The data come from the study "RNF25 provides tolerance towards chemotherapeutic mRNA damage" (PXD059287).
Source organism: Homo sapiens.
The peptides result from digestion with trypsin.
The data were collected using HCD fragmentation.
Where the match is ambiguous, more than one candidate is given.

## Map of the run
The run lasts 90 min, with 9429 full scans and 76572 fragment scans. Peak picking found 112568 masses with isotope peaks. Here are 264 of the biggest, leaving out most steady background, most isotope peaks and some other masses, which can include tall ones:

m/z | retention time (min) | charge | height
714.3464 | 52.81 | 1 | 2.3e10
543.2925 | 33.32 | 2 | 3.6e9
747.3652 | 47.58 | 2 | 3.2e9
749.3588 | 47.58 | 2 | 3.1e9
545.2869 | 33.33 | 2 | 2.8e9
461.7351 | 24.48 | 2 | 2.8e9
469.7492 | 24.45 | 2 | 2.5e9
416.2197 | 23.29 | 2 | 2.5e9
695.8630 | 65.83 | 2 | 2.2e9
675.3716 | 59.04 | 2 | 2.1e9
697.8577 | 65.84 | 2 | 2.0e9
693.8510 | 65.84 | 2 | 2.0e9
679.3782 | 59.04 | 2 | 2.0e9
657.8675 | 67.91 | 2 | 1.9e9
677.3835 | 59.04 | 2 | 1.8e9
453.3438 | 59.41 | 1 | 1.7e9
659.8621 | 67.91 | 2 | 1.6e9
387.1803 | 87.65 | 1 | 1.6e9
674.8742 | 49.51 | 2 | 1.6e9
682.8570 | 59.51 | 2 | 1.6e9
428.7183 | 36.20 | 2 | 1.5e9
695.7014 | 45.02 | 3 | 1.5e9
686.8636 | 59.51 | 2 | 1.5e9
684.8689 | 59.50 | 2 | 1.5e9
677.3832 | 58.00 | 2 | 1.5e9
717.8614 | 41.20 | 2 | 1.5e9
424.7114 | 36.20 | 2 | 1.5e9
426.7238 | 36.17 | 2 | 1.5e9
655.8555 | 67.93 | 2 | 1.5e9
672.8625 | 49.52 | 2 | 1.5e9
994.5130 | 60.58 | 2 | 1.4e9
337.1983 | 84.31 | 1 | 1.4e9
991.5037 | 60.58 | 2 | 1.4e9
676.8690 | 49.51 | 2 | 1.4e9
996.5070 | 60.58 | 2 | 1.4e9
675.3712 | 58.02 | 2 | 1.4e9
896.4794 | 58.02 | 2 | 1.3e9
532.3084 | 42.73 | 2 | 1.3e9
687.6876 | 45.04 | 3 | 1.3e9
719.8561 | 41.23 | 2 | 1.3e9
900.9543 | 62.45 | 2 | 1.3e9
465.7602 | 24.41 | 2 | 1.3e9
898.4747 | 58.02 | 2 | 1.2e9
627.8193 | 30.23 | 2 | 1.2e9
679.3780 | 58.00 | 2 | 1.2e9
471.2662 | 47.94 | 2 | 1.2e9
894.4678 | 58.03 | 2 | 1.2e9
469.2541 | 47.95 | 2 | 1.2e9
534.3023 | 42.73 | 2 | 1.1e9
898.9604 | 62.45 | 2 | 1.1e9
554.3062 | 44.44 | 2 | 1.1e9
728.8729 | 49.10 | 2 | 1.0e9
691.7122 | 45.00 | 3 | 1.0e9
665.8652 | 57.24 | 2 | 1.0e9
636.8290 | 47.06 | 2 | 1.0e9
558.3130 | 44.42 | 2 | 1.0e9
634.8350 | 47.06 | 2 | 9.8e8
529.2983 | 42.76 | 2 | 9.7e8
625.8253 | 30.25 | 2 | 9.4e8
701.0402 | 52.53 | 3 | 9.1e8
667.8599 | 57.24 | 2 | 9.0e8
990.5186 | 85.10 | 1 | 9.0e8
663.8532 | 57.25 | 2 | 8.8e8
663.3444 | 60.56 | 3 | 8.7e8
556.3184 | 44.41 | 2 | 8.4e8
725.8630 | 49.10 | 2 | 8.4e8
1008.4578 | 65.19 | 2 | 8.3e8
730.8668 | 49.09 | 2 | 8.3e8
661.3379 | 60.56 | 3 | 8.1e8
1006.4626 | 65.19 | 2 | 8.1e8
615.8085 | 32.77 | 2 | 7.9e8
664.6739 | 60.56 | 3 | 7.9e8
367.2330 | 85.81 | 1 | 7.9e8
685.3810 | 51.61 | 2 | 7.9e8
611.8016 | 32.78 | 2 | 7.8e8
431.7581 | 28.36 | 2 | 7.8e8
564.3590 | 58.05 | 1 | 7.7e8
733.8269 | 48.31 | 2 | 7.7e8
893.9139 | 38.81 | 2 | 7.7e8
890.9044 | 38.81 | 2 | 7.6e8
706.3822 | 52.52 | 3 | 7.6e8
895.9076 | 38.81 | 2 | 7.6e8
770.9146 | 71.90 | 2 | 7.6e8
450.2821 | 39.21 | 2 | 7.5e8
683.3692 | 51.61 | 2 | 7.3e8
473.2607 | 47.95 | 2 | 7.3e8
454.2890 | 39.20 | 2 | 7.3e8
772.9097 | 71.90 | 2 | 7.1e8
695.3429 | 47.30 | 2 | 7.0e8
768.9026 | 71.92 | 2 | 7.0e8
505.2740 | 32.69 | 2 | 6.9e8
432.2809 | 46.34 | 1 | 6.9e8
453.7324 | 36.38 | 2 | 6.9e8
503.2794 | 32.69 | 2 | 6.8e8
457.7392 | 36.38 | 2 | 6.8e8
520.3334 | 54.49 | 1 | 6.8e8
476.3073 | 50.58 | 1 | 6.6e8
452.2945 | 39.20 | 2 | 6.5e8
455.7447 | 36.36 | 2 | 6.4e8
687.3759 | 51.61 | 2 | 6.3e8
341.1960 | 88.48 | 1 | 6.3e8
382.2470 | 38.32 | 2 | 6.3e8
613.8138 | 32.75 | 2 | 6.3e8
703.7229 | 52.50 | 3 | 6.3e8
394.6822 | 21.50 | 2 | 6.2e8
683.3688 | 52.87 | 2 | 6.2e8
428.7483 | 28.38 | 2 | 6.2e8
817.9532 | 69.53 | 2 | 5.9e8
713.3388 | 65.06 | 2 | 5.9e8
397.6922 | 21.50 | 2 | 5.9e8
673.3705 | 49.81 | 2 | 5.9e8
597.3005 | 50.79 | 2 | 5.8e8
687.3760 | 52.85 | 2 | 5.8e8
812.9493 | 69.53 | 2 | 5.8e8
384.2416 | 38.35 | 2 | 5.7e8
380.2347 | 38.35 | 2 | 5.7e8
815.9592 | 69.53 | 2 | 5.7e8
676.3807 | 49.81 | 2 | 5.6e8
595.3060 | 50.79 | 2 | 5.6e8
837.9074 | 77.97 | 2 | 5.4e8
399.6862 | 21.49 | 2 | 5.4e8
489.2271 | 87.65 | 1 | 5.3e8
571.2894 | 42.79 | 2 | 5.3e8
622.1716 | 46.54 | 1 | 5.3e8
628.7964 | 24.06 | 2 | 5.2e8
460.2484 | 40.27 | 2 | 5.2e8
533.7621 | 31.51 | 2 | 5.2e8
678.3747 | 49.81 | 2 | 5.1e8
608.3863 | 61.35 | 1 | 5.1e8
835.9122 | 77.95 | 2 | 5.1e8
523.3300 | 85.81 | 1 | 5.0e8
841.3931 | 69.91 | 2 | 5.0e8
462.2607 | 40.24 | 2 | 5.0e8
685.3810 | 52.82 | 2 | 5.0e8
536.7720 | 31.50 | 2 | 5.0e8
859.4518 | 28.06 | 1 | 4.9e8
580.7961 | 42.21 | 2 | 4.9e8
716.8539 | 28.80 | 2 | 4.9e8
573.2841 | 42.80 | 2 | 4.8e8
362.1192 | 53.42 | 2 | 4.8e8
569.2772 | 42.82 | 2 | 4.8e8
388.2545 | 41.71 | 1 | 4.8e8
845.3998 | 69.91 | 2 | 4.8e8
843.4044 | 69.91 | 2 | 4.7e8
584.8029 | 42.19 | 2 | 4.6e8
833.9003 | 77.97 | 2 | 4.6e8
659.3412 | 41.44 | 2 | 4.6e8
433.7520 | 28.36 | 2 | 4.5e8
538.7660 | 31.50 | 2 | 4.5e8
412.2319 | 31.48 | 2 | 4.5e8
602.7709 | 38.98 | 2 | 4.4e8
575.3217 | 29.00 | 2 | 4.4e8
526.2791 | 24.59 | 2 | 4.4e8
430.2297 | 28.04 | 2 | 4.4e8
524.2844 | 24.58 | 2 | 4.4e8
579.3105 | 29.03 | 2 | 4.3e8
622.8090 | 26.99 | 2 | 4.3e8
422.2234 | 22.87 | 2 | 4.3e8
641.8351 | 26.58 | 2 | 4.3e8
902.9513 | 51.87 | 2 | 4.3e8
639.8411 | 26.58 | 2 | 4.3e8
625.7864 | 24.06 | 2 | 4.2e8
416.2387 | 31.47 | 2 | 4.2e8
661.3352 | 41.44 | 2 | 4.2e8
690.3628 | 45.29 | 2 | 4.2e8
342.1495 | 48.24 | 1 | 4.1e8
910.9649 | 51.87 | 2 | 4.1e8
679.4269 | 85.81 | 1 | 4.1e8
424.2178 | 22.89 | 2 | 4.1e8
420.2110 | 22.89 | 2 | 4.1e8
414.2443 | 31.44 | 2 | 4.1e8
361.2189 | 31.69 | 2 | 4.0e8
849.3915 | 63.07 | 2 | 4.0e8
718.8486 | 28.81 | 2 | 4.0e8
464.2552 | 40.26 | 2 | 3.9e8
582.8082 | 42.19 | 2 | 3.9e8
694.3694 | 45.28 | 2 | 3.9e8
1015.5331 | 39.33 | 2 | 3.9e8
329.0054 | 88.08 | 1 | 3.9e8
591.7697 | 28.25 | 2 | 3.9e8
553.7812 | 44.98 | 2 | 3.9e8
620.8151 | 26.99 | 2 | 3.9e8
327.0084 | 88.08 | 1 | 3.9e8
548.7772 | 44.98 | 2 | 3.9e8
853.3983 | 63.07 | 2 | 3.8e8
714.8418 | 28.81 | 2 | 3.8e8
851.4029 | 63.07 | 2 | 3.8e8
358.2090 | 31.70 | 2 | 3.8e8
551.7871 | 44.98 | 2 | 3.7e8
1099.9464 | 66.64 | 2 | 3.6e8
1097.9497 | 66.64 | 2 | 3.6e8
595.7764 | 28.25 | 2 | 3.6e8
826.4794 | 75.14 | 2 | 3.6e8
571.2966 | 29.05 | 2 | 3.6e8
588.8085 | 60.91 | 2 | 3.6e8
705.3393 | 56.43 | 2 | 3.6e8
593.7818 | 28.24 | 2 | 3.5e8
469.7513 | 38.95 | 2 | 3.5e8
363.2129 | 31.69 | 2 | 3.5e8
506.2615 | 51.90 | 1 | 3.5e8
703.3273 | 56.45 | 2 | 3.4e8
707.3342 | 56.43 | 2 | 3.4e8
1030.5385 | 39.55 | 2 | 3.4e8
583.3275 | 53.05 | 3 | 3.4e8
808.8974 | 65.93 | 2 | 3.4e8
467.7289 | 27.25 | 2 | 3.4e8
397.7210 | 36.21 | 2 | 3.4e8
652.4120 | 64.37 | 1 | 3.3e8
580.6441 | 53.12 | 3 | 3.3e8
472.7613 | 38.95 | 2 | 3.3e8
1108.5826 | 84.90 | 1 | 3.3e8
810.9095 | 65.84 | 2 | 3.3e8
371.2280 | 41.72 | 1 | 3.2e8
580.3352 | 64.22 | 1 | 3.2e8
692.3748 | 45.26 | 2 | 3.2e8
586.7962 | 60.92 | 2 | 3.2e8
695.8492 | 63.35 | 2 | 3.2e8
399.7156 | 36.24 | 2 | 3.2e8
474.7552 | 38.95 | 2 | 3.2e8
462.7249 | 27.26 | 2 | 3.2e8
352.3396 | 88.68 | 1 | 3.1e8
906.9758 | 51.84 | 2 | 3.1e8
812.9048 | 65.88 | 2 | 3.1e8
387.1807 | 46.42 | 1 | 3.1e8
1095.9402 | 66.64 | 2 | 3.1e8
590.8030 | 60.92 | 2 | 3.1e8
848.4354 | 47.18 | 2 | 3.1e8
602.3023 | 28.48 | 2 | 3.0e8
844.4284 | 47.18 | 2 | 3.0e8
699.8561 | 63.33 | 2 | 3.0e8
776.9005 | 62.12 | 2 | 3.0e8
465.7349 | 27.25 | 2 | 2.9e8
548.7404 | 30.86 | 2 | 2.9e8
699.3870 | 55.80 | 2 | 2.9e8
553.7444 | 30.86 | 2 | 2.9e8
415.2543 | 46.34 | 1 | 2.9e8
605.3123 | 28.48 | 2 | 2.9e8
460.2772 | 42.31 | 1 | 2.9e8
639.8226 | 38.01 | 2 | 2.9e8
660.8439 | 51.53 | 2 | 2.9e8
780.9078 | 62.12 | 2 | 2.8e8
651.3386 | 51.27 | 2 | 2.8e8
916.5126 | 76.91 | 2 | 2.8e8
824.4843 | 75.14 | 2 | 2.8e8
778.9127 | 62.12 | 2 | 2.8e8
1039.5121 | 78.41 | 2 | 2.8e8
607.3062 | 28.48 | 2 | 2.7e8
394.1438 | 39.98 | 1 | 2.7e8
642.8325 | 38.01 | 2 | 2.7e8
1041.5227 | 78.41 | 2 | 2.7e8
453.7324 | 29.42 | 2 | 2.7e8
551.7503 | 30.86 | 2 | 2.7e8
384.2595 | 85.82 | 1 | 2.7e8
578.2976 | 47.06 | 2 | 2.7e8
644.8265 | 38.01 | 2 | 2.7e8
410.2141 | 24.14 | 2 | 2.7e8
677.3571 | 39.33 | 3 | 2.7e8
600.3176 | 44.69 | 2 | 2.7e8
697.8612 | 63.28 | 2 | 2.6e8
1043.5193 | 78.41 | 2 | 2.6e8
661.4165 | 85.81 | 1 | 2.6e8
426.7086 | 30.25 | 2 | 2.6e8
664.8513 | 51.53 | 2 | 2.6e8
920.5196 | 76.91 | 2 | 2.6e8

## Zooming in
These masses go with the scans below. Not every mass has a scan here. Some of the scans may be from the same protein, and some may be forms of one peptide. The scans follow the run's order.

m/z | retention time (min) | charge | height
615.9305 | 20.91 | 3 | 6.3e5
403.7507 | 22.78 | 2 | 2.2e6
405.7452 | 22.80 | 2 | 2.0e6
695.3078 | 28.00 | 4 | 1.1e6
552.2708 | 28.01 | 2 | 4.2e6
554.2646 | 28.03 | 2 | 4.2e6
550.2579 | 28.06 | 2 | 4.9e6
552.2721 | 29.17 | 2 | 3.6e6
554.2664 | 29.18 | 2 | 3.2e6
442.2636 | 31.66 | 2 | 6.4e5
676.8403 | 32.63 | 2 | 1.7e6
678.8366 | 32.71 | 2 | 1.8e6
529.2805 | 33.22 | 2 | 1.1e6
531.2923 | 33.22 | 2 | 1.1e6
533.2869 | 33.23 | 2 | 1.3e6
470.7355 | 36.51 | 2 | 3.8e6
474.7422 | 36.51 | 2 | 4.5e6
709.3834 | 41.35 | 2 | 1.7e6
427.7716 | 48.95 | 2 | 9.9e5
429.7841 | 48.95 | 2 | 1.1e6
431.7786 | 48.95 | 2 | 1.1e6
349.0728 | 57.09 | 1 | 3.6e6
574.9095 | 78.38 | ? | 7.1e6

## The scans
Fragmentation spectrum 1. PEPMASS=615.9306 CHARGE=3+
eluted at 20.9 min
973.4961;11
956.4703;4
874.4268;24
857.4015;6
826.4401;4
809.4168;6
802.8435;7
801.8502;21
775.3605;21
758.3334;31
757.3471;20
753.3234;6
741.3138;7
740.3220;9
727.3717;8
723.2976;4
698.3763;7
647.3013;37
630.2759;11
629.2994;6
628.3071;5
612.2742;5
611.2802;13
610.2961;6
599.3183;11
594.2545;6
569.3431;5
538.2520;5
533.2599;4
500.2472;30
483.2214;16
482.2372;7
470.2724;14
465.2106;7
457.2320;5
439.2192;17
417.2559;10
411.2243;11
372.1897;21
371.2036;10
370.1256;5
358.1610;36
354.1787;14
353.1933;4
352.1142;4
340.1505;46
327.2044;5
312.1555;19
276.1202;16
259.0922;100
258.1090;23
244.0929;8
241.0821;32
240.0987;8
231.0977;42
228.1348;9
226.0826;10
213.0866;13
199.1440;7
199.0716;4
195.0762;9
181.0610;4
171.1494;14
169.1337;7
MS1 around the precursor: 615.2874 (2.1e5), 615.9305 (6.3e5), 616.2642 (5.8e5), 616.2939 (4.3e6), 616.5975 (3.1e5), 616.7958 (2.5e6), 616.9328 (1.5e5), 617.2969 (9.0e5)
Ion assignments:
- y2 +K[+114.0429]R, 417.2559
- y4 +DD, 647.3013
- y12^2, 753.3234
- y13^2 +P, 801.8502
- b2 +EN, 244.0929
- y4-H2O, 629.2994
- y4-NH3, 630.2759
- y5-H2O, 758.3334
- b2-H2O, 226.0826
Hits: {"ENPPVEDSSDEDDK[+114.0429]R": "90%"}

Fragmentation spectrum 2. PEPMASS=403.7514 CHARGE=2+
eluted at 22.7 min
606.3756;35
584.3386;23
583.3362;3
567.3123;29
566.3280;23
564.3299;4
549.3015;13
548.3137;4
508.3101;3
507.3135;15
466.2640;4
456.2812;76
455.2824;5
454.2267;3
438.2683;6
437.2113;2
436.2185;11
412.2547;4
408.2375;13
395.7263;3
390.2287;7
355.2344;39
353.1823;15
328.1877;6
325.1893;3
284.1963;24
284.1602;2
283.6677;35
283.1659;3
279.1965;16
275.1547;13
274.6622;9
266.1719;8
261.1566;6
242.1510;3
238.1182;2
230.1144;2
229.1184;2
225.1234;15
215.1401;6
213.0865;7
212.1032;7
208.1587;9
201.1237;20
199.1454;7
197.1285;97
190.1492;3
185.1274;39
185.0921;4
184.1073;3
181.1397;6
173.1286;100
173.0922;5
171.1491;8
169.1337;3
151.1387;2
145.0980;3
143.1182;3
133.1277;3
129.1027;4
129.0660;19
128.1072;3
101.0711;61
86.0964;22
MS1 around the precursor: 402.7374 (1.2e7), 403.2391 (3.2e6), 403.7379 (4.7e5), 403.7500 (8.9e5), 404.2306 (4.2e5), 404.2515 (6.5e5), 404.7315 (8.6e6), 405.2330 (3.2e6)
Ion assignments:
- y1 +K[+4.0251], 151.1387
- y2 +G, 208.1587
- y3 +A, 279.1965
- y4 +E, 408.2375
- y5 +V, 507.3135
- y6 +V, 606.3756
- b2 +TV, 201.1237
- y1-H2O, 133.1277
- y2-H2O, 190.1492
- y4-H2O, 390.2287
- a2, 173.1286
- int VVE, 328.1877
Hits: {"TVVVEAGK[+4.0251]": "99%"}

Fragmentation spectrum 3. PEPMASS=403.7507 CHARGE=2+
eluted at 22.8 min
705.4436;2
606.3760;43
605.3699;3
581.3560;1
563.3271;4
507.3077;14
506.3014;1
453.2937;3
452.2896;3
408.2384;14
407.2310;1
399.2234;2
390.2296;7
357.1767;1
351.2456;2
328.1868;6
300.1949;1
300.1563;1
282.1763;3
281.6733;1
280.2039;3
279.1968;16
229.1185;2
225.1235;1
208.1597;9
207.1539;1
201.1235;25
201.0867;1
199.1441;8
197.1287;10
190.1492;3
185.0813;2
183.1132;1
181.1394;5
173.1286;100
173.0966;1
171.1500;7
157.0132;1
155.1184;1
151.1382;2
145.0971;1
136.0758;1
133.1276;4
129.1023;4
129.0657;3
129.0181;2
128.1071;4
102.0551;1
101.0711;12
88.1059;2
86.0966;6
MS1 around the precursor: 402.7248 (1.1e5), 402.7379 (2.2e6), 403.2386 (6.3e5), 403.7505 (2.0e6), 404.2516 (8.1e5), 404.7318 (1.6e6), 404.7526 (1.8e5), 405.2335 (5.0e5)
The same precursor as scan 2 and at about the same time. Shared peaks include scan 2's b2, y1, y2, y3, y4, y5 and y6.
Ion assignments:
- y1 +K[+4.0251], 151.1382
- y2 +G, 208.1597
- y3 +A, 279.1968
- y4 +E, 408.2384
- y5 +V, 507.3077
- y6 +V, 606.3760
- y7 +V, 705.4436
- b2 +TV, 201.1235
- b3 +V, 300.1949
- y1-H2O, 133.1276
- y2-H2O, 190.1492
- y4-H2O, 390.2296
- b2-H2O, 183.1132
- a2, 173.1286
- int AG-CO, 101.0711
- int AG, 129.0657
- int VV-CO, 171.1500
- int VV, 199.1441
- int EA, 201.0867
- int VE, 229.1185
- int VEA, 300.1563
- int VVE, 328.1868
- int VEAG, 357.1767
- int VVEA, 399.2234
- immonium E, 102.0551
Hits: {"TVVVEAGK[+4.0251]": "99%"}

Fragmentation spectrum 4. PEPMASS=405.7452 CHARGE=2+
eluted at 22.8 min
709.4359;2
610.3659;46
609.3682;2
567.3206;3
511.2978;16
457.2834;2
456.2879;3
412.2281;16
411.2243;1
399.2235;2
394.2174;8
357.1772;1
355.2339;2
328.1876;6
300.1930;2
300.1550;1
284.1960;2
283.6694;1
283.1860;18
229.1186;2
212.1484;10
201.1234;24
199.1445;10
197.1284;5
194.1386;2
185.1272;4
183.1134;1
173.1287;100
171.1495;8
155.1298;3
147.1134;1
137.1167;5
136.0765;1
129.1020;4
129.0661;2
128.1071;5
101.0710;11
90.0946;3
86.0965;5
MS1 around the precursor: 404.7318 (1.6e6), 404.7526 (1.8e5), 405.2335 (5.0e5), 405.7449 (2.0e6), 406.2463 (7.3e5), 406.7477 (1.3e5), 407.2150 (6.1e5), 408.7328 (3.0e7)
Against scan 2, this peptide measures about 3.99 Da heavier. Recurring here: scan 2's b2. Moved by the same mass: that scan's y1 to 155.1298, y2 to 212.1484, y3 to 283.1860, y4 to 412.2281, y5 to 511.2978.
Ion assignments:
- y1 +K[+8.0142], 155.1298
- y2 +G, 212.1484
- y3 +A, 283.1860
- y4 +E, 412.2281
- y5 +V, 511.2978
- y6 +V, 610.3659
- y7 +V, 709.4359
- b2 +TV, 201.1234
- b3 +V, 300.1930
- y1-H2O, 137.1167
- y2-H2O, 194.1386
- y4-H2O, 394.2174
- b2-H2O, 183.1134
- a2, 173.1287
- int AG-CO, 101.0710
- int AG, 129.0661
- int VV-CO, 171.1495
- int VV, 199.1445
- int VE, 229.1186
- int VEA, 300.1550
- int VVE, 328.1876
- int VEAG, 357.1772
- int VVEA, 399.2235
Hits: {"TVVVEAGK[+8.0142]": "99%"}

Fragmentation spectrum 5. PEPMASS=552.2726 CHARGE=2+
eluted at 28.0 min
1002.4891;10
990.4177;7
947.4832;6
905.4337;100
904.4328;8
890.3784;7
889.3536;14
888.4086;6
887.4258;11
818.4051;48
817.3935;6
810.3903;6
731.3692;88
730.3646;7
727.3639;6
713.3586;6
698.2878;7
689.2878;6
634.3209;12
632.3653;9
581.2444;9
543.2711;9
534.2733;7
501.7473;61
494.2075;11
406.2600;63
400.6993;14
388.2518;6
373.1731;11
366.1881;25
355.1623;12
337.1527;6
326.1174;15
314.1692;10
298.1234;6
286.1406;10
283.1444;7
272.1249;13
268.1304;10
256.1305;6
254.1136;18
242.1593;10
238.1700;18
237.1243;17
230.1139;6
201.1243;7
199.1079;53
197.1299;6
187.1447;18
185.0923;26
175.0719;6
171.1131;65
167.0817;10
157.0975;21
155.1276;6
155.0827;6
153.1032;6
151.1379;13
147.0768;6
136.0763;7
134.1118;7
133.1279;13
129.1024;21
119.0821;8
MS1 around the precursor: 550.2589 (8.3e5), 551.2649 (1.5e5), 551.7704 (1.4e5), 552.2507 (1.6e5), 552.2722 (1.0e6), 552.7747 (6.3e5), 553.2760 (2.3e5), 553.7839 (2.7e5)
Ion assignments:
- y1 +K[+4.0251], 151.1379
- y2 +S, 238.1700
- y4 +PA, 406.2600
- y5 +C[+125.0477], 634.3209
- y6 +P, 731.3692
- y6^2, 366.1881
- y7 +S, 818.4051
- y8 +S, 905.4337
- y9 +P, 1002.4891
- y9^2, 501.7473
- b2 +TP, 199.1079
- b3 +S, 286.1406
- b4 +S, 373.1731
- b6 +PC[+125.0477], 698.2878
- y1-H2O, 133.1279
- y1-NH3, 134.1118
- y4-H2O, 388.2518
- y6-H2O, 713.3586
- y7-H2O^2, 400.6993
- y8-H2O, 887.4258
- y8-NH3, 888.4086
- b3-H2O, 268.1304
- b4-H2O, 355.1623
- a2, 171.1131
- precursor-H2O^2, 543.2711
- int SS-CO, 147.0768
- int PS-CO, 157.0975
- int PS-H2O, 167.0817
- int SS, 175.0719
- int PS, 185.0923
- int PSS-H2O, 254.1136
- int PAS, 256.1305
- int PSS, 272.1249
- int PC[+125.0477]-CO, 298.1234
- int PC[+125.0477], 326.1174
- int PC[+125.0477]PA, 494.2075
Hits: {"TPSSPC[+125.0477]PASK[+4.0251]": "90%"}

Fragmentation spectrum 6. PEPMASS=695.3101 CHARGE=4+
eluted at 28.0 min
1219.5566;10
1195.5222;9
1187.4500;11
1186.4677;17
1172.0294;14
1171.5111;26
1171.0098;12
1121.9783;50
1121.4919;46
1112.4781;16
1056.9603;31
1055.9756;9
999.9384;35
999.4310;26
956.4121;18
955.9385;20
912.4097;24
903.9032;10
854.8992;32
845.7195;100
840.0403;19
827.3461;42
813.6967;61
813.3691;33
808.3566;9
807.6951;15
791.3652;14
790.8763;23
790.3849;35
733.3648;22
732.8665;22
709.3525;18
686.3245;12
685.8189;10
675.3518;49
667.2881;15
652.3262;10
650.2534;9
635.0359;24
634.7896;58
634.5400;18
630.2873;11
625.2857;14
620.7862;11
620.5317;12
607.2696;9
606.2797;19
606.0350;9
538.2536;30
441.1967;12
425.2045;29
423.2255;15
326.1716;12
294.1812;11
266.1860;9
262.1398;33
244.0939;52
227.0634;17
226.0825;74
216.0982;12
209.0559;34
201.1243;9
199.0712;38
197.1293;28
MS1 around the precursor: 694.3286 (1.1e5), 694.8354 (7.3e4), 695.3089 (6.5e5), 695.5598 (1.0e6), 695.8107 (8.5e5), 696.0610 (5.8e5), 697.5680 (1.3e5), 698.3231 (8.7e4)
Ion assignments:
- y2 +DK, 262.1398
- y3 +Y, 425.2045
- y5 +NL, 652.3262
- y6 +G, 709.3525
- y10^2, 675.3518
- y11^2 +D, 732.8665
- y12^2 +D, 790.3849
- y13^2 +E, 854.8992
- y14^2 +D, 912.4097
- y15^2 +S, 955.9385
- y16^2 +S, 999.4310
- y17^2 +D, 1056.9603
- y18^2 +E, 1121.4919
- y19^2 +V, 1171.0098
- y20^2 +P, 1219.5566
- y20^3, 813.3691
- y21^3 +P, 845.7195
- y21^4, 634.5400
- b2 +EN, 244.0939
- y14-NH3^2, 903.9032
- y18-H2O^2, 1112.4781
- b2-H2O, 226.0825
- b2-NH3, 227.0634
- a2, 216.0982
- int PV, 197.1293
- int PPV, 294.1812
- int PVE, 326.1716
- int PPVE, 423.2255
- int PVED, 441.1967
- int PPVED, 538.2536
- int PPVEDS, 625.2857
- y11^2 isotope, 733.3648
- y20^3 isotope, 813.6967
- y16^2 isotope, 999.9384
- y19^2 isotope, 1171.5111
Hits: {"ENPPVEDSSDEDDK[+114.0429]RNQGNLYDK": "99%"}

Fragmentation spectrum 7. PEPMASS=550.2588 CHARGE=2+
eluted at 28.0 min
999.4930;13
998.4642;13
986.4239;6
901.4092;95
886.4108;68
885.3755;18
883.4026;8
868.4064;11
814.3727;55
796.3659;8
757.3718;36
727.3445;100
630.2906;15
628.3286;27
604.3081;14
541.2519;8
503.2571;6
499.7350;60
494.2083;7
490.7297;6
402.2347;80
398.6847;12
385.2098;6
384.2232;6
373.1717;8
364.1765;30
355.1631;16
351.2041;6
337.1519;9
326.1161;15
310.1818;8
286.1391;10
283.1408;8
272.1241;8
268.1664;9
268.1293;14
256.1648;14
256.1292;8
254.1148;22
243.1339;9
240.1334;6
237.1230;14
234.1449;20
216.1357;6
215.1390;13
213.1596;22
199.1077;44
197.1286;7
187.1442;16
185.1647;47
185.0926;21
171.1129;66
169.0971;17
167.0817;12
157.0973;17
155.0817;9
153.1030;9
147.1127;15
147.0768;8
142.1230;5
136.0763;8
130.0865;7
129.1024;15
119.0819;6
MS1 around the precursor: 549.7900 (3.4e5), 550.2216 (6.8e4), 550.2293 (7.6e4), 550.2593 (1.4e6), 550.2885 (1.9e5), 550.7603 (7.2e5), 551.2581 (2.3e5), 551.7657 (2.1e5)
Compared with scan 5, the neutral mass is about 4.03 Da lighter. Shared peaks include scan 5's b2, b3 and b4. Moved by the same mass: scan 5's y1 to 147.1127, y2 to 234.1449, y4 to 402.2347, y5 to 630.2906, y6 to 727.3445.
Ion assignments:
- y1 +K, 147.1127
- y2 +S, 234.1449
- y4 +PA, 402.2347
- y5 +C[+125.0477], 630.2906
- y6 +P, 727.3445
- y6^2, 364.1765
- y7 +S, 814.3727
- y8 +S, 901.4092
- y9 +P, 998.4642
- y9^2, 499.7350
- b2 +TP, 199.1077
- b3 +S, 286.1391
- b4 +S, 373.1717
- y1-H2O, 129.1024
- y1-NH3, 130.0865
- y2-H2O, 216.1357
- y4-H2O, 384.2232
- y4-NH3, 385.2098
- y7-H2O, 796.3659
- y7-H2O^2, 398.6847
- y8-H2O, 883.4026
- y9-H2O^2, 490.7297
- b3-H2O, 268.1293
- b4-H2O, 355.1631
- a2, 171.1129
- precursor-H2O^2, 541.2519
- int PS-CO, 157.0973
- int PS-H2O, 167.0817
- int PA, 169.0971
- int PS, 185.0926
- int PSS-H2O, 254.1148
- int PAS, 256.1292
- int PSS, 272.1241
- int PC[+125.0477], 326.1161
- int PC[+125.0477]PA, 494.2083
Hits: {"TPSSPC[+125.0477]PASK": "90%"}

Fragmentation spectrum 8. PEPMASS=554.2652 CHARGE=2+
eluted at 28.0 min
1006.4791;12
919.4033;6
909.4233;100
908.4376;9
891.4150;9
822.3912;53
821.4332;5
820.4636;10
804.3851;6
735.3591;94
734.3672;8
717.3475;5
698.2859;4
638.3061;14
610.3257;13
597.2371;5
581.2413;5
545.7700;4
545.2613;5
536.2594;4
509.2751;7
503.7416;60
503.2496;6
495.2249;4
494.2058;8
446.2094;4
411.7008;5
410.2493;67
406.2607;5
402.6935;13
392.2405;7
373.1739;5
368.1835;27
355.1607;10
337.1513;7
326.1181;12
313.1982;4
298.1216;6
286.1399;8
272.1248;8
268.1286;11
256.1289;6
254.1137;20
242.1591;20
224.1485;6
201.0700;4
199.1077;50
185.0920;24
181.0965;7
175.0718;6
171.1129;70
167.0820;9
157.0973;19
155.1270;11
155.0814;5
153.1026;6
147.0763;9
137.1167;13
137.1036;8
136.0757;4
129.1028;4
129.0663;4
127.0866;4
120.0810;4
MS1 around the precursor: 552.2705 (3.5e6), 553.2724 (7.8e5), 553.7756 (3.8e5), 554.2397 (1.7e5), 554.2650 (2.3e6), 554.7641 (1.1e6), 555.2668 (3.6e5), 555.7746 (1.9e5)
Compared with scan 7, the neutral mass is about 8.01 Da heavier. Shared peaks include scan 7's b2, b3 and b4. Shifted by that mass: that scan's y1 to 155.1270, y2 to 242.1591, y4 to 410.2493, y5 to 638.3061, y6 to 735.3591.
Ion assignments:
- y1 +K[+8.0142], 155.1270
- y2 +S, 242.1591
- y3 +A, 313.1982
- y4 +P, 410.2493
- y5 +C[+125.0477], 638.3061
- y6 +P, 735.3591
- y6^2, 368.1835
- y7 +S, 822.3912
- y7^2, 411.7008
- y8 +S, 909.4233
- y9 +P, 1006.4791
- y9^2, 503.7416
- b2 +TP, 199.1077
- b3 +S, 286.1399
- b4 +S, 373.1739
- b6 +PC[+125.0477], 698.2859
- y1-H2O, 137.1167
- y2-H2O, 224.1485
- y4-H2O, 392.2405
- y6-H2O, 717.3475
- y7-H2O, 804.3851
- y7-H2O^2, 402.6935
- y8-H2O, 891.4150
- y8-H2O^2, 446.2094
- y9-NH3^2, 495.2249
- b2-H2O, 181.0965
- b3-H2O, 268.1286
- b4-H2O, 355.1607
- a2, 171.1129
- precursor-H2O^2, 545.2613
- int SS-CO, 147.0763
- int PS-CO, 157.0973
- int PS-H2O, 167.0820
- int SS, 175.0718
- int PS, 185.0920
- int PSS-H2O, 254.1137
- int PAS, 256.1289
- int PSS, 272.1248
- int PC[+125.0477]-CO, 298.1216
- int PC[+125.0477], 326.1181
- int PC[+125.0477]PA, 494.2058
- int PC[+125.0477]PAS, 581.2413
- int PSSPC[+125.0477], 597.2371
Hits: {"TPSSPC[+125.0477]PASK[+8.0142]": "90%"}

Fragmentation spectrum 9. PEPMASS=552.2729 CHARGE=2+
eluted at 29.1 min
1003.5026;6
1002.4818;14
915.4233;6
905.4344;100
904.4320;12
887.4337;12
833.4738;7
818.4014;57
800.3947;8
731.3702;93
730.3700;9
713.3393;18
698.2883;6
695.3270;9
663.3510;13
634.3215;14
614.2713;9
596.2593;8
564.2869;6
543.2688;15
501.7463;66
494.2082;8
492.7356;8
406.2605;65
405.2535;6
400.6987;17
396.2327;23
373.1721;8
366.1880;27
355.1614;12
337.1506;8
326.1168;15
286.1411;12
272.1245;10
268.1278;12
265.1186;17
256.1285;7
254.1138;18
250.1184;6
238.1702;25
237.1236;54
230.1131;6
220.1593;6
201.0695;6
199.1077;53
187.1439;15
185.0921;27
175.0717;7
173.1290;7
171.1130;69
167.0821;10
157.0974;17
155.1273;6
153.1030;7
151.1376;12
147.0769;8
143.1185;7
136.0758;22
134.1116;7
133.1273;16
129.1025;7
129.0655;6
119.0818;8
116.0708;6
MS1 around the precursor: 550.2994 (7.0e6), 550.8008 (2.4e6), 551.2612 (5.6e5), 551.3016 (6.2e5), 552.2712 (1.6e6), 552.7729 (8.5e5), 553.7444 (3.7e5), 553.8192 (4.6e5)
The same precursor as scan 5. Recurring here: that scan's y4, y5, y6, y6^2, y7, y8, y9 and y9^2.
Ion assignments:
- y1 +K[+4.0251], 151.1376
- y2 +S, 238.1702
- y4 +PA, 406.2605
- y5 +C[+125.0477], 634.3215
- y6 +P, 731.3702
- y6^2, 366.1880
- y7 +S, 818.4014
- y8 +S, 905.4344
- y9 +P, 1002.4818
- y9^2, 501.7463
- b2 +TP, 199.1077
- b3 +S, 286.1411
- b4 +S, 373.1721
- b6 +PC[+125.0477], 698.2883
- y1-H2O, 133.1273
- y1-NH3, 134.1116
- y2-H2O, 220.1593
- y7-H2O, 800.3947
- y7-H2O^2, 400.6987
- b3-H2O, 268.1278
- b4-H2O, 355.1614
- a2, 171.1130
- precursor-H2O^2, 543.2688
- int SS-CO, 147.0769
- int PS-CO, 157.0974
- int PS-H2O, 167.0821
- int SS, 175.0717
- int PS, 185.0921
- int PSS-H2O, 254.1138
- int PAS, 256.1285
- int PSS, 272.1245
- int PC[+125.0477], 326.1168
- int PC[+125.0477]PA, 494.2082
Hits: {"TPSSPC[+125.0477]PASK[+4.0251]": "90%"}

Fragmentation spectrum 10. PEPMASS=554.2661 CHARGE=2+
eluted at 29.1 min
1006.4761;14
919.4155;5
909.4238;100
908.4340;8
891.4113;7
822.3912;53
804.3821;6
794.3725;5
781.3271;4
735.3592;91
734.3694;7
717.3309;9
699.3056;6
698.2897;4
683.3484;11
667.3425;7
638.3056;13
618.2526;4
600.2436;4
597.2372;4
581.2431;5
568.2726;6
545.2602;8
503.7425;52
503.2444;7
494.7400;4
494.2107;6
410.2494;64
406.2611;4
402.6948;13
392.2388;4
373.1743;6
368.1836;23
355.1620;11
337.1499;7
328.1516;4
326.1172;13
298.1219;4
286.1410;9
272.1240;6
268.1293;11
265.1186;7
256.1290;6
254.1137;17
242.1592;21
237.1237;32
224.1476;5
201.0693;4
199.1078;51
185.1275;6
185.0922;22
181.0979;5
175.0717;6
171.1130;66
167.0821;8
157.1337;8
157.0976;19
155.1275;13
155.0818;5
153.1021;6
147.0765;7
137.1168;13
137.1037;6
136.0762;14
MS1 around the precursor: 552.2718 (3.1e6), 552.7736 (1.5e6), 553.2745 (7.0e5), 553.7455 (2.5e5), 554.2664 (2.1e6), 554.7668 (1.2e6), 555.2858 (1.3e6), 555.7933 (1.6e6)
The same precursor as scan 8. Shared peaks include that scan's y4, y5, y6, y6^2, y7, y8, y9 and y9^2.
Ion assignments:
- y1 +K[+8.0142], 155.1275
- y2 +S, 242.1592
- y4 +PA, 410.2494
- y5 +C[+125.0477], 638.3056
- y6 +P, 735.3592
- y6^2, 368.1836
- y7 +S, 822.3912
- y8 +S, 909.4238
- y9 +P, 1006.4761
- y9^2, 503.7425
- b2 +TP, 199.1078
- b3 +S, 286.1410
- b4 +S, 373.1743
- y1-H2O, 137.1168
- y2-H2O, 224.1476
- y4-H2O, 392.2388
- y7-H2O, 804.3821
- y7-H2O^2, 402.6948
- y8-H2O, 891.4113
- y9-H2O^2, 494.7400
- b2-H2O, 181.0979
- b3-H2O, 268.1293
- b4-H2O, 355.1620
- a2, 171.1130
- precursor-H2O^2, 545.2602
- int SS-CO, 147.0765
- int PS-CO, 157.0976
- int PS-H2O, 167.0821
- int SS, 175.0717
- int PS, 185.0922
- int PSS-H2O, 254.1137
- int PAS, 256.1290
- int PSS, 272.1240
- int PC[+125.0477]-CO, 298.1219
- int PC[+125.0477], 326.1172
- int PC[+125.0477]PA, 494.2107
- int PC[+125.0477]PAS, 581.2431
- int PSSPC[+125.0477], 597.2372
Hits: {"TPSSPC[+125.0477]PASK[+8.0142]": "90%"}

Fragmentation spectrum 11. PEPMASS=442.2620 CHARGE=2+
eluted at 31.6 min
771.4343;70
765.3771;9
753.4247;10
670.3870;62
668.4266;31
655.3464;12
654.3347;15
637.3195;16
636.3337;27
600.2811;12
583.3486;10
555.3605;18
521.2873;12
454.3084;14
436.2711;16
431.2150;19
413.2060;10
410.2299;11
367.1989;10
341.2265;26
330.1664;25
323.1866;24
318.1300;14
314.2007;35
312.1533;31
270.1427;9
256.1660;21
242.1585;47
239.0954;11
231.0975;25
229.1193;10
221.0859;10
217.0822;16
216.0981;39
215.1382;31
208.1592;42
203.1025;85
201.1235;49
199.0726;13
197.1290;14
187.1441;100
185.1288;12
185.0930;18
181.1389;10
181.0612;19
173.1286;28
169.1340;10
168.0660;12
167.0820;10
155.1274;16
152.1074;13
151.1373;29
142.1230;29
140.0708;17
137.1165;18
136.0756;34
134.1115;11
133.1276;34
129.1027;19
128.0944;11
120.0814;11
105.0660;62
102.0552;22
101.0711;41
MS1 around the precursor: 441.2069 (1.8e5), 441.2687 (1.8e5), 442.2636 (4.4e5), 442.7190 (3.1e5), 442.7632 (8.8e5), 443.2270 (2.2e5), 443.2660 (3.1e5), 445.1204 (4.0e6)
Ion assignments:
- y1 +K[+4.0251], 151.1373
- y2 +Y, 314.2007
- y6, 668.4266
- b2 +SQ, 216.0981
- y1-H2O, 133.1276
- y1-NH3, 134.1115
- b2-NH3, 199.0726
- immonium Q, 101.0711
- immonium Y, 136.0756
Hits: {"SQALAVYK[+4.0251]": "30%"}

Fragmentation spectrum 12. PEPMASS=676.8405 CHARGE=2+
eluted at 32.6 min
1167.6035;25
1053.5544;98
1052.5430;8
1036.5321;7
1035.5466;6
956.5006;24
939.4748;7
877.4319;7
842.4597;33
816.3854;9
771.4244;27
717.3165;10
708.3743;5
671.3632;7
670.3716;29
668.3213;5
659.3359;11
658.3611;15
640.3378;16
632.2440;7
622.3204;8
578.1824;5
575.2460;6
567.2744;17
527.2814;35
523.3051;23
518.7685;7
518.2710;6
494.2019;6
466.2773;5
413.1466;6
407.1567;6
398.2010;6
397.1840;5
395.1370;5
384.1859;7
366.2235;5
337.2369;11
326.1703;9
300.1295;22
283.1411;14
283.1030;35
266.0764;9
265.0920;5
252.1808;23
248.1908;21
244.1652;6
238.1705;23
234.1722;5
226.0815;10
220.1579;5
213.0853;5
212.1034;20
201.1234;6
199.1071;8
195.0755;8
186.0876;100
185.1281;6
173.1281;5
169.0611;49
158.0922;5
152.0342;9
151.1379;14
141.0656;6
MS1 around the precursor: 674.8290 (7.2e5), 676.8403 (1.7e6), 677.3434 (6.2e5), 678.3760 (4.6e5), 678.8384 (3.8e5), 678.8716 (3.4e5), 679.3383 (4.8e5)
Ion assignments:
- y1 +K[+4.0251], 151.1379
- y2 +S, 238.1705
- y3 +V, 337.2369
- y4 +E, 466.2773
- y5 +G, 523.3051
- y6 +F, 670.3716
- y7 +T, 771.4244
- y8 +A, 842.4597
- y9 +N, 956.5006
- y10 +P, 1053.5544
- y10^2, 527.2814
- y11 +N, 1167.6035
- b2 +GQ, 186.0876
- b3 +N, 300.1295
- b4 +P, 397.1840
- y2-H2O, 220.1579
- y9-NH3, 939.4748
- y10-H2O, 1035.5466
- y10-NH3, 1036.5321
- y10-H2O^2, 518.2710
- y10-NH3^2, 518.7685
- b2-NH3, 169.0611
- b3-NH3, 283.1030
- b5-NH3, 494.2019
- a2, 158.0922
- precursor-NH3^2, 668.3213
- int NP, 212.1034
- int PNA, 283.1411
- int PNAT, 384.1859
Hits: {"GQNPNATFGEVSK[+4.0251]": "99%"}

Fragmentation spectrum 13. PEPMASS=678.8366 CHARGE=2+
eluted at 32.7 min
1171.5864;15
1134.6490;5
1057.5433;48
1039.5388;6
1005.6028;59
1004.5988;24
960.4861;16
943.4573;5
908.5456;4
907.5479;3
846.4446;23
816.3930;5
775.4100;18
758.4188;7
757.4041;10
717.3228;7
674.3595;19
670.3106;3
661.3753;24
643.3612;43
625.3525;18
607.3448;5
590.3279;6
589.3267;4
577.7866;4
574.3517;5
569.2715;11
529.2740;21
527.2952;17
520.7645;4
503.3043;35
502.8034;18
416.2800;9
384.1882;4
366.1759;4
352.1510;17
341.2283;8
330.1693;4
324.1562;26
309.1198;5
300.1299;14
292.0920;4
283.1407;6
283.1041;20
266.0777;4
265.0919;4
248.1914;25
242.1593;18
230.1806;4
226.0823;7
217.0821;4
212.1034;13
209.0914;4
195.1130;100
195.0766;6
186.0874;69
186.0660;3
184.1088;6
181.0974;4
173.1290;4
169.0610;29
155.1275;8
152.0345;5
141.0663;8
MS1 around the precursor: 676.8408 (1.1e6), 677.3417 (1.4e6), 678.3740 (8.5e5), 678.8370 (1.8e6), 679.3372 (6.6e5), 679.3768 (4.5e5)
Relative to scan 12, this peptide measures about 3.99 Da heavier. Recurring here: that scan's b2 and b3. Moved by the same mass: that scan's y1 to 155.1275, y2 to 242.1593, y3 to 341.2283, y5 to 527.2952, y6 to 674.3595.
Ion assignments:
- y1 +K[+8.0142], 155.1275
- y2 +S, 242.1593
- y3 +V, 341.2283
- y5 +GE, 527.2952
- y6 +F, 674.3595
- y7 +T, 775.4100
- y8 +A, 846.4446
- y9 +N, 960.4861
- y10 +P, 1057.5433
- y10^2, 529.2740
- y11 +N, 1171.5864
- b2 +GQ, 186.0874
- b3 +N, 300.1299
- y7-H2O, 757.4041
- y9-NH3, 943.4573
- y10-H2O, 1039.5388
- y10-NH3^2, 520.7645
- y11-NH3^2, 577.7866
- b2-NH3, 169.0610
- b3-NH3, 283.1041
- int NP-CO, 184.1088
- int NP, 212.1034
- int PNA, 283.1407
- int PNAT, 384.1882
Hits: {"GQNPNATFGEVSK[+8.0142]": "99%"}

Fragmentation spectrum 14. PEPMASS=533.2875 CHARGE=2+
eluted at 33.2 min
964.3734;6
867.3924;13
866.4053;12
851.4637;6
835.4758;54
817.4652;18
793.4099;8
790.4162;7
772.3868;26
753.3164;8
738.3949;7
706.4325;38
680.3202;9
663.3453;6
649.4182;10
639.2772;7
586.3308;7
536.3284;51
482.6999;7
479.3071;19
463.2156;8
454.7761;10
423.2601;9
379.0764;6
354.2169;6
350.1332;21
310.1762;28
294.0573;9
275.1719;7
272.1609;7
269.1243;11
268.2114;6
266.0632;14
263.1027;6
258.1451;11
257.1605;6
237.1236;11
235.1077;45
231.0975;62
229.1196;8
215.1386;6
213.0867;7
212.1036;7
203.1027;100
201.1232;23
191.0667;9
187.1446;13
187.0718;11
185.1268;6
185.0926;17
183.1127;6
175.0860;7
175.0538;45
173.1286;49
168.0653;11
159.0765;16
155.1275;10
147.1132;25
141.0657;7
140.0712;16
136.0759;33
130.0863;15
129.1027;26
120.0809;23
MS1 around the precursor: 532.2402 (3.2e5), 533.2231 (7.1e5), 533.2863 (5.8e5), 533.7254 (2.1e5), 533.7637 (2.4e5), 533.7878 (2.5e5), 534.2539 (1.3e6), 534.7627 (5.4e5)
Ion assignments:
- y1 +K[+8.0142], 155.1275
- y2 +I, 268.2114
- y4 +PN, 479.3071
- y5 +G, 536.3284
- y6 +L, 649.4182
- y7 +G, 706.4325
- y8 +E, 835.4758
- b2 +TE, 231.0975
- y8-H2O, 817.4652
- b2-H2O, 213.0867
- a2, 203.1027
- int GPN, 269.1243
Hits: {"TEEGLGPNIK[+8.0142]": "99%"}

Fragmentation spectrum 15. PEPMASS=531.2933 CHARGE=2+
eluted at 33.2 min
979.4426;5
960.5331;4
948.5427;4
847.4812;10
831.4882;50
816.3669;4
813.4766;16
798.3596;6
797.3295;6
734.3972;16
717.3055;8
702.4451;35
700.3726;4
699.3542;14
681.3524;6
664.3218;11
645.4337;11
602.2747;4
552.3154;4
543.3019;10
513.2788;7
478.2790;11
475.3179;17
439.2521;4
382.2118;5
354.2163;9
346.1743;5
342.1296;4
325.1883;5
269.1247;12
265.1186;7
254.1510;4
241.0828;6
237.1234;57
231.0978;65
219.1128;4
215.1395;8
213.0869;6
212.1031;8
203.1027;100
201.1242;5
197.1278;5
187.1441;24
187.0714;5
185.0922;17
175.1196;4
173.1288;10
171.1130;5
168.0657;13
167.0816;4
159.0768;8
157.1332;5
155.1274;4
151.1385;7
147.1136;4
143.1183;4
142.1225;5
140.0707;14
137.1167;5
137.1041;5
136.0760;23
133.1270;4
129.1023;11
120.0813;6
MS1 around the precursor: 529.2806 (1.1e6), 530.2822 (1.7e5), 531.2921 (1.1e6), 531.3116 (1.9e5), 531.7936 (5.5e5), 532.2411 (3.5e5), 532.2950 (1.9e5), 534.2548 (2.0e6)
Against scan 14, this peptide measures about 3.99 Da lighter. The peaks in common include that scan's b2. Moved by the same mass: that scan's y1 to 151.1385, y4 to 475.3179, y7 to 702.4451, y8 to 831.4882.
Ion assignments:
- y1 +K[+4.0251], 151.1385
- y4 +PNI, 475.3179
- y7 +GLG, 702.4451
- y8 +E, 831.4882
- y9 +E, 960.5331
- b2 +TE, 231.0978
- b8, 798.3596
- y1-H2O, 133.1270
- y8-H2O, 813.4766
- b2-H2O, 213.0869
- b3-H2O, 342.1296
- a2, 203.1027
- int GL-CO, 143.1183
- int EG-CO, 159.0768
- int GL, 171.1130
- int EG, 187.0714
- int PN, 212.1031
- int GPN, 269.1247
- int PNI, 325.1883
- int LGPN, 382.2118
Hits: {"TEEGLGPNIK[+4.0251]": "99%"}

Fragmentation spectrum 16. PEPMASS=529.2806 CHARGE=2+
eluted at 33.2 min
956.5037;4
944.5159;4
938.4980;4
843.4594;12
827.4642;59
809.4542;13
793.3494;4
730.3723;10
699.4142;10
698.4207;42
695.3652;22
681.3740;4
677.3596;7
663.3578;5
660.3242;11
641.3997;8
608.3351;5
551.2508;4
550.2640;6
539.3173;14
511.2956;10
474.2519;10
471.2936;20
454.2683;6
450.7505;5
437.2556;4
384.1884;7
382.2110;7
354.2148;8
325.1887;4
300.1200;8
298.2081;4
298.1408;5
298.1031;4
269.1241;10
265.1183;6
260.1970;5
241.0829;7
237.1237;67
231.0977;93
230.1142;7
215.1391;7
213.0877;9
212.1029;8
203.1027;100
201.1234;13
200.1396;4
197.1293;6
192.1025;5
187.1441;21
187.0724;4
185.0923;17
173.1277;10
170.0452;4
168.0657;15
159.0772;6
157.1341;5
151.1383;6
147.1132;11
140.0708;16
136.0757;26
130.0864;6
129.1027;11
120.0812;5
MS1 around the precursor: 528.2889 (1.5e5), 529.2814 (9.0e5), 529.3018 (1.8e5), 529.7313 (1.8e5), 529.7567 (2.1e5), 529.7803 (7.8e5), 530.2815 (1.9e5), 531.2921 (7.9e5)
Against scan 15, this peptide measures about 4.03 Da lighter. Recurring here: scan 15's b2. Moved by the same mass: that scan's y1 to 147.1132, y4 to 471.2936, y7 to 698.4207, y8 to 827.4642, y9 to 956.5037.
Ion assignments:
- y1 +K, 147.1132
- y2 +I, 260.1970
- y4 +PN, 471.2936
- y6 +LG, 641.3997
- y7 +G, 698.4207
- y8 +E, 827.4642
- y9 +E, 956.5037
- b2 +TE, 231.0977
- y1-H2O, 129.1027
- y1-NH3, 130.0864
- y4-NH3, 454.2683
- y8-H2O, 809.4542
- y9-H2O, 938.4980
- b2-H2O, 213.0877
- a2, 203.1027
- int EG-CO, 159.0772
- int EG, 187.0724
- int PN, 212.1029
- int GPN, 269.1241
- int PNI, 325.1887
- int LGPN, 382.2110
Hits: {"TEEGLGPNIK": "99%"}

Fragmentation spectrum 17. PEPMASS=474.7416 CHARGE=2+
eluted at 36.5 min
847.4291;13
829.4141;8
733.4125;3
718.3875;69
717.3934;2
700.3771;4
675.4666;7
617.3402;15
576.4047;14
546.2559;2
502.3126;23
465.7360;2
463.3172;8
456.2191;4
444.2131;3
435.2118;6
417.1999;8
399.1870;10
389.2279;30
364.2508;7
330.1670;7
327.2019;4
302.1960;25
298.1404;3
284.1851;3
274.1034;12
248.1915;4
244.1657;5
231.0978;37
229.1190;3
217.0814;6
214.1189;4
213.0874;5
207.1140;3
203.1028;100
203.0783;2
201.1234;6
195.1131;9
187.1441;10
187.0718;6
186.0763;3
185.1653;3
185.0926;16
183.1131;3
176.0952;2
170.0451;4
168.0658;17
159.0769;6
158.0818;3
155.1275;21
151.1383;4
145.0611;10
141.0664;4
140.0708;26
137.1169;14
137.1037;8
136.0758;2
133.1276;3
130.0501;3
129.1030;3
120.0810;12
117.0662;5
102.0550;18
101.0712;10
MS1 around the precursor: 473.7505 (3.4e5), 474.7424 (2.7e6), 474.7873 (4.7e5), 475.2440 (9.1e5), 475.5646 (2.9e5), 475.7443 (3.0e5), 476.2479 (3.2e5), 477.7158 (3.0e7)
Ion assignments:
- y1 +K[+8.0142], 155.1275
- y2 +F, 302.1960
- y3 +S, 389.2279
- y4 +L, 502.3126
- y5 +D, 617.3402
- y6 +T, 718.3875
- y7 +E, 847.4291
- b2 +TE, 231.0978
- y1-H2O, 137.1169
- y2-H2O, 284.1851
- y6-H2O, 700.3771
- y7-H2O, 829.4141
- b2-H2O, 213.0874
- a2, 203.1028
- precursor-H2O^2, 465.7360
- int LS-H2O, 183.1131
- int LS, 201.1234
- int TD, 217.0814
- int DL, 229.1190
- int TDL, 330.1670
- int TDLS, 417.1999
- immonium E, 102.0550
- immonium F, 120.0810
Hits: {"TETDLSFK[+8.0142]": "99%"}

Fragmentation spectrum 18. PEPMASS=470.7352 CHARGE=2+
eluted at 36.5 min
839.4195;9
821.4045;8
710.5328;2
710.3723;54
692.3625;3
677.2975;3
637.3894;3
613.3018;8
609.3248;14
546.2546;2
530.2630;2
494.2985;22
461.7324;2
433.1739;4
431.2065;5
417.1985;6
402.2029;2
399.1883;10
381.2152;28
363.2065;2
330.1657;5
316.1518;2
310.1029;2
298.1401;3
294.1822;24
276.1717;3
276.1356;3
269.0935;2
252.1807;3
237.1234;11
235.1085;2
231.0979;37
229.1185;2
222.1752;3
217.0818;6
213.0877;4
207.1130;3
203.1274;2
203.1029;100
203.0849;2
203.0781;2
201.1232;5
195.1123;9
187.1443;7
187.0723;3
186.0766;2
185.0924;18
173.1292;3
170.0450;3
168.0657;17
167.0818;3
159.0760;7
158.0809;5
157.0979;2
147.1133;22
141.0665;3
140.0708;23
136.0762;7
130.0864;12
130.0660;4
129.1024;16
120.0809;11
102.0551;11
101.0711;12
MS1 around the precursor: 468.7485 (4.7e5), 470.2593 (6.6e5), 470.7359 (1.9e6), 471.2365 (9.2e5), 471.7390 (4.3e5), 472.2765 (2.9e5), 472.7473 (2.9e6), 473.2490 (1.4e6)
Compared with scan 17, this peptide measures about 8.01 Da lighter. Recurring here: that scan's b2. Shifted by that mass: scan 17's y1 to 147.1133, y2 to 294.1822, y3 to 381.2152, y4 to 494.2985, y5 to 609.3248.
Ion assignments:
- y1 +K, 147.1133
- y2 +F, 294.1822
- y3 +S, 381.2152
- y4 +L, 494.2985
- y5 +D, 609.3248
- y6 +T, 710.3723
- y7 +E, 839.4195
- b2 +TE, 231.0979
- y1-H2O, 129.1024
- y1-NH3, 130.0864
- y2-H2O, 276.1717
- y3-H2O, 363.2065
- y6-H2O, 692.3625
- y7-H2O, 821.4045
- b2-H2O, 213.0877
- a2, 203.1029
- precursor-H2O^2, 461.7324
- int LS-CO, 173.1292
- int LS, 201.1232
- int SF-CO, 207.1130
- int TD, 217.0818
- int DL, 229.1185
- int SF, 235.1085
- int DLS-H2O, 298.1401
- int DLS, 316.1518
- int TDL, 330.1657
- int TDLS, 417.1985
- immonium E, 102.0551
- immonium F, 120.0809
Hits: {"TETDLSFK": "99%"}

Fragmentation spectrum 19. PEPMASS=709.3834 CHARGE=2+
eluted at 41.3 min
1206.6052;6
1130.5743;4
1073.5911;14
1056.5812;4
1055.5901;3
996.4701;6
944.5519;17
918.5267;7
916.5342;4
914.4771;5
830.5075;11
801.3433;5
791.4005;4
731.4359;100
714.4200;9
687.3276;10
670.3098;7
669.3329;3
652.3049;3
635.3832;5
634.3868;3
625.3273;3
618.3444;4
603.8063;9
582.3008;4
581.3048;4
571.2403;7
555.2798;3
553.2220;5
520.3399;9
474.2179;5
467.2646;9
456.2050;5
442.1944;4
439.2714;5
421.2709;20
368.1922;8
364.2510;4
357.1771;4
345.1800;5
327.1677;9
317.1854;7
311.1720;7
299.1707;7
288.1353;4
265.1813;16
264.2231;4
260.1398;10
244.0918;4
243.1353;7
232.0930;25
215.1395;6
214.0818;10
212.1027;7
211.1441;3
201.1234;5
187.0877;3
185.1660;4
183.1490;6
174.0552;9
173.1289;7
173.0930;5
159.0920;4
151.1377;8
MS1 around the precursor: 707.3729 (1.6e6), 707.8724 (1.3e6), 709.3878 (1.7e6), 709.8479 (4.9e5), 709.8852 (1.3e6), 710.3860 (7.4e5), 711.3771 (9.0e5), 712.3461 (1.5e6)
Ion assignments:
- y1 +K[+4.0251], 151.1377
- y2 +N, 265.1813
- y3 +V, 364.2510
- y4 +G, 421.2709
- y5 +V, 520.3399
- y6 +N, 634.3868
- y7 +P, 731.4359
- y8 +V, 830.5075
- y9 +N, 944.5519
- y10 +E, 1073.5911
- b3 +SGS, 232.0930
- b4 +L, 345.1800
- b5 +E, 474.2179
- b7 +NV, 687.3276
- y7-NH3, 714.4200
- y10-H2O, 1055.5901
- y10-NH3, 1056.5812
- b3-H2O, 214.0818
- b4-H2O, 327.1677
- b5-H2O, 456.2050
- b6-NH3, 571.2403
- b7-H2O, 669.3329
- b7-NH3, 670.3098
- int SL-CO, 173.1289
- int SL, 201.1234
- int PN, 212.1027
- int LE-CO, 215.1395
- int LE, 243.1353
- int EN, 244.0918
- int NVP, 311.1720
- int LEN, 357.1771
- int PNVG, 368.1922
- int PNVGV, 467.2646
- int PNVGVN, 581.3048
Hits: {"SGSLENVPNVGVNK[+4.0251]": "99%"}

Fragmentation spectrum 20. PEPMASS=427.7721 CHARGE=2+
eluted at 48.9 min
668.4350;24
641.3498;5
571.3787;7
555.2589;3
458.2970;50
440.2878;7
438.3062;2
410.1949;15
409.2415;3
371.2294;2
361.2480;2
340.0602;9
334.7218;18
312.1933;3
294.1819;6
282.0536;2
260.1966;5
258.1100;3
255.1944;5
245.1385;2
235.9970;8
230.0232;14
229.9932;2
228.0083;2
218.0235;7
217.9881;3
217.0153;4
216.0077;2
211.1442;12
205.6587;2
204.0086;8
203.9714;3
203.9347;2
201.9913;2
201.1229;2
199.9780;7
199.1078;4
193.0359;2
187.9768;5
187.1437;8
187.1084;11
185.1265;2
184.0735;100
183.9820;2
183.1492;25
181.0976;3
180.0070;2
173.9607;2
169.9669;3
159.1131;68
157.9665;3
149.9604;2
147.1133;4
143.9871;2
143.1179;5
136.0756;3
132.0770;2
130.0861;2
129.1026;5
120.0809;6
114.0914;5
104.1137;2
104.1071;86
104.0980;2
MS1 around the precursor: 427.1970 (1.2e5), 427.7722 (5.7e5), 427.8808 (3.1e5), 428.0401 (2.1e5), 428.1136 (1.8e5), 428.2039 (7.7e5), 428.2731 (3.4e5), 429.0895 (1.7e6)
Ion assignments:
- y1 +K, 147.1133
- y2 +L, 260.1966
- y3 +T, 361.2480
- y4 +P, 458.2970
- y5 +L, 571.3787
- y6 +P, 668.4350
- y6^2, 334.7218
- b2 +SV, 187.1084
- y1-H2O, 129.1026
- y1-NH3, 130.0861
- y4-H2O, 440.2878
- a2, 159.1131
- int LPT-H2O, 294.1819
- int LPT, 312.1933
Hits: {"SVPLPTLK": "99%"}

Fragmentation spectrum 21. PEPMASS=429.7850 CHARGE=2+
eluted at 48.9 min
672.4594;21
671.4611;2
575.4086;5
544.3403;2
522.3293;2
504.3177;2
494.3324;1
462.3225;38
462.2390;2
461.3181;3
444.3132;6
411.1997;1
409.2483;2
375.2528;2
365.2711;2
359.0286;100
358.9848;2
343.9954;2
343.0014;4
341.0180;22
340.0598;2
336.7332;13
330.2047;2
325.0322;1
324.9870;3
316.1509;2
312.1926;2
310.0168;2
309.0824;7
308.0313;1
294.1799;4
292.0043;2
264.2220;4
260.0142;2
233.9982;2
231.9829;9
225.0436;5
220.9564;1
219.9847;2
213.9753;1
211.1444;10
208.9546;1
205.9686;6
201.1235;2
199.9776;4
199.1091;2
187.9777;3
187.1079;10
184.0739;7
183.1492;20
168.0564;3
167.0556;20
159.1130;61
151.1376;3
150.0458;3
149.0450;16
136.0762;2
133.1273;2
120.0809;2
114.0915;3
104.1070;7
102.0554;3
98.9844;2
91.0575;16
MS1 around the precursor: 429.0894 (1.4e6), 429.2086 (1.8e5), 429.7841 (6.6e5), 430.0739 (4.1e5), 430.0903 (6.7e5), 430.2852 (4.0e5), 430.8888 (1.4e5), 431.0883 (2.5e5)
Against scan 20, this peptide measures about 4.03 Da heavier. Shared peaks include scan 20's b2. Shifted by that mass: scan 20's y1 to 151.1376, y2 to 264.2220, y3 to 365.2711, y4 to 462.3225, y5 to 575.4086.
Ion assignments:
- y1 +K[+4.0251], 151.1376
- y2 +L, 264.2220
- y3 +T, 365.2711
- y4 +P, 462.3225
- y5 +L, 575.4086
- y6 +P, 672.4594
- y6^2, 336.7332
- b2 +SV, 187.1079
- y1-H2O, 133.1273
- y4-H2O, 444.3132
- a2, 159.1130
- int LPT-H2O, 294.1799
- int LPT, 312.1926
- int PLPTL, 522.3293
Hits: {"SVPLPTLK[+4.0251]": "99%"}

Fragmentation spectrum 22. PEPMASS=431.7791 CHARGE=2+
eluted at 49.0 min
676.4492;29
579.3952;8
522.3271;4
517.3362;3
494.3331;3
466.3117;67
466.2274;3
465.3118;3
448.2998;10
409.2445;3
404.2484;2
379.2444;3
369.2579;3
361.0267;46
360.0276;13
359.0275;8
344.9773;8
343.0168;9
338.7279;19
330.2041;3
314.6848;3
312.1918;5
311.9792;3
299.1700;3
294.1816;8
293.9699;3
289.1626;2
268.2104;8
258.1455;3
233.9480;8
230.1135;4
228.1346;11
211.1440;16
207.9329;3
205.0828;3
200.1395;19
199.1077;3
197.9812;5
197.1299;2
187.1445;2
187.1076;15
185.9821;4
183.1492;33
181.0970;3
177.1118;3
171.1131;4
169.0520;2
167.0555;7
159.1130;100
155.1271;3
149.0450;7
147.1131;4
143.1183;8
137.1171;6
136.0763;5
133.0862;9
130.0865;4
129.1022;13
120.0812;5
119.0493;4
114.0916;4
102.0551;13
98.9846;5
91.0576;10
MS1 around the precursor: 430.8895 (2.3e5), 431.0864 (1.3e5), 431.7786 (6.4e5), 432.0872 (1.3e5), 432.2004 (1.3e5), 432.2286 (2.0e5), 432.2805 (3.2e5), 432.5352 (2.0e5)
Against scan 20, this peptide measures about 8.01 Da heavier. The peaks in common include scan 20's b2. Moved by the same mass: that scan's y1 to 155.1271, y2 to 268.2104, y3 to 369.2579, y4 to 466.3117, y5 to 579.3952.
Ion assignments:
- y1 +K[+8.0142], 155.1271
- y2 +L, 268.2104
- y3 +T, 369.2579
- y4 +P, 466.3117
- y5 +L, 579.3952
- y6 +P, 676.4492
- y6^2, 338.7279
- b2 +SV, 187.1076
- y1-H2O, 137.1171
- y4-H2O, 448.2998
- a2, 159.1130
- int PT-CO, 171.1131
- int PT-H2O, 181.0970
- int PL-CO, 183.1492
- int VP, 197.1299
- int PT, 199.1077
- int PL, 211.1440
- int LPT-H2O, 294.1816
- int LPT, 312.1918
- int PLPT, 409.2445
- int PLPTL, 522.3271
Hits: {"SVPLPTLK[+8.0142]": "99%"}

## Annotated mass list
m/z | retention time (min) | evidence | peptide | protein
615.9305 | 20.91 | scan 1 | ENPPVEDSSDEDDK[+114.0429]R | STT3B
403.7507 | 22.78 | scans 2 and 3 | TVVVEAGK[+4.0251] | TOX4
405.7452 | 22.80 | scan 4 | TVVVEAGK[+8.0142] | TOX4
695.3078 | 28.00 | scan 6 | ENPPVEDSSDEDDK[+114.0429]RNQGNLYDK | STT3B
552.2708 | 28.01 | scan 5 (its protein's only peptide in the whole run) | TPSSPC[+125.0477]PASK[+4.0251] | INCENP (rests on one peptide)
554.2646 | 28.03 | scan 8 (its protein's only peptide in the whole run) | TPSSPC[+125.0477]PASK[+8.0142] | INCENP (rests on one peptide)
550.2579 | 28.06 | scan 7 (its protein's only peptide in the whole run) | TPSSPC[+125.0477]PASK | INCENP (rests on one peptide)
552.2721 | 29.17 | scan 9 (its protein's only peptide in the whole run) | TPSSPC[+125.0477]PASK[+4.0251] | INCENP (rests on one peptide)
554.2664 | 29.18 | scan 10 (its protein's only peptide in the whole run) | TPSSPC[+125.0477]PASK[+8.0142] | INCENP (rests on one peptide)
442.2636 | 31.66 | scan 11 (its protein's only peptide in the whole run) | SQALAVYK[+4.0251] (only a guess) | ANAPC1, if the peptide is right (rests on one peptide)
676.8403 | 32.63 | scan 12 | GQNPNATFGEVSK[+4.0251] | TOX4 (or a close relative)
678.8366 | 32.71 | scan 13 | GQNPNATFGEVSK[+8.0142] | TOX4 (or a close relative)
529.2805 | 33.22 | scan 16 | TEEGLGPNIK | STT3B
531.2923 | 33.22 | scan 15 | TEEGLGPNIK[+4.0251] | STT3B
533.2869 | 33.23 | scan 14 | TEEGLGPNIK[+8.0142] | STT3B
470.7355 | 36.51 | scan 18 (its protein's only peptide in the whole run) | TETDLSFK | SRC (rests on one peptide)
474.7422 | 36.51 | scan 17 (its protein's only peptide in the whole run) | TETDLSFK[+8.0142] | SRC (rests on one peptide)
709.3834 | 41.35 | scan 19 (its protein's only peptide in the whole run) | SGSLENVPNVGVNK[+4.0251] | BLVRA (rests on one peptide)
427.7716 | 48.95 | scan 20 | SVPLPTLK | TOX4
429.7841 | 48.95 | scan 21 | SVPLPTLK[+4.0251] | TOX4
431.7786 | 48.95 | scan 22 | SVPLPTLK[+8.0142] | TOX4
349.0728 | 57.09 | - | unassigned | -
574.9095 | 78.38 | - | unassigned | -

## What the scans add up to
- Scans 1, 6, 14, 15 and 16: 3 peptides of Dolichyl-diphosphooligosaccharide--protein glycosyltransferase subunit STT3B (STT3B, Q8TCJ2). These scans cover residues 491-513 and 527-536 of its 826 residues.
- Scans 2, 3, 4, 12, 13, 20, 21 and 22: 3 peptides of TOX high mobility group box family member 4 (TOX4, O94842). These scans cover residues 200-207, 243-255 and 495-502 of its 621 residues. 1 of the peptides could also come from a close relative.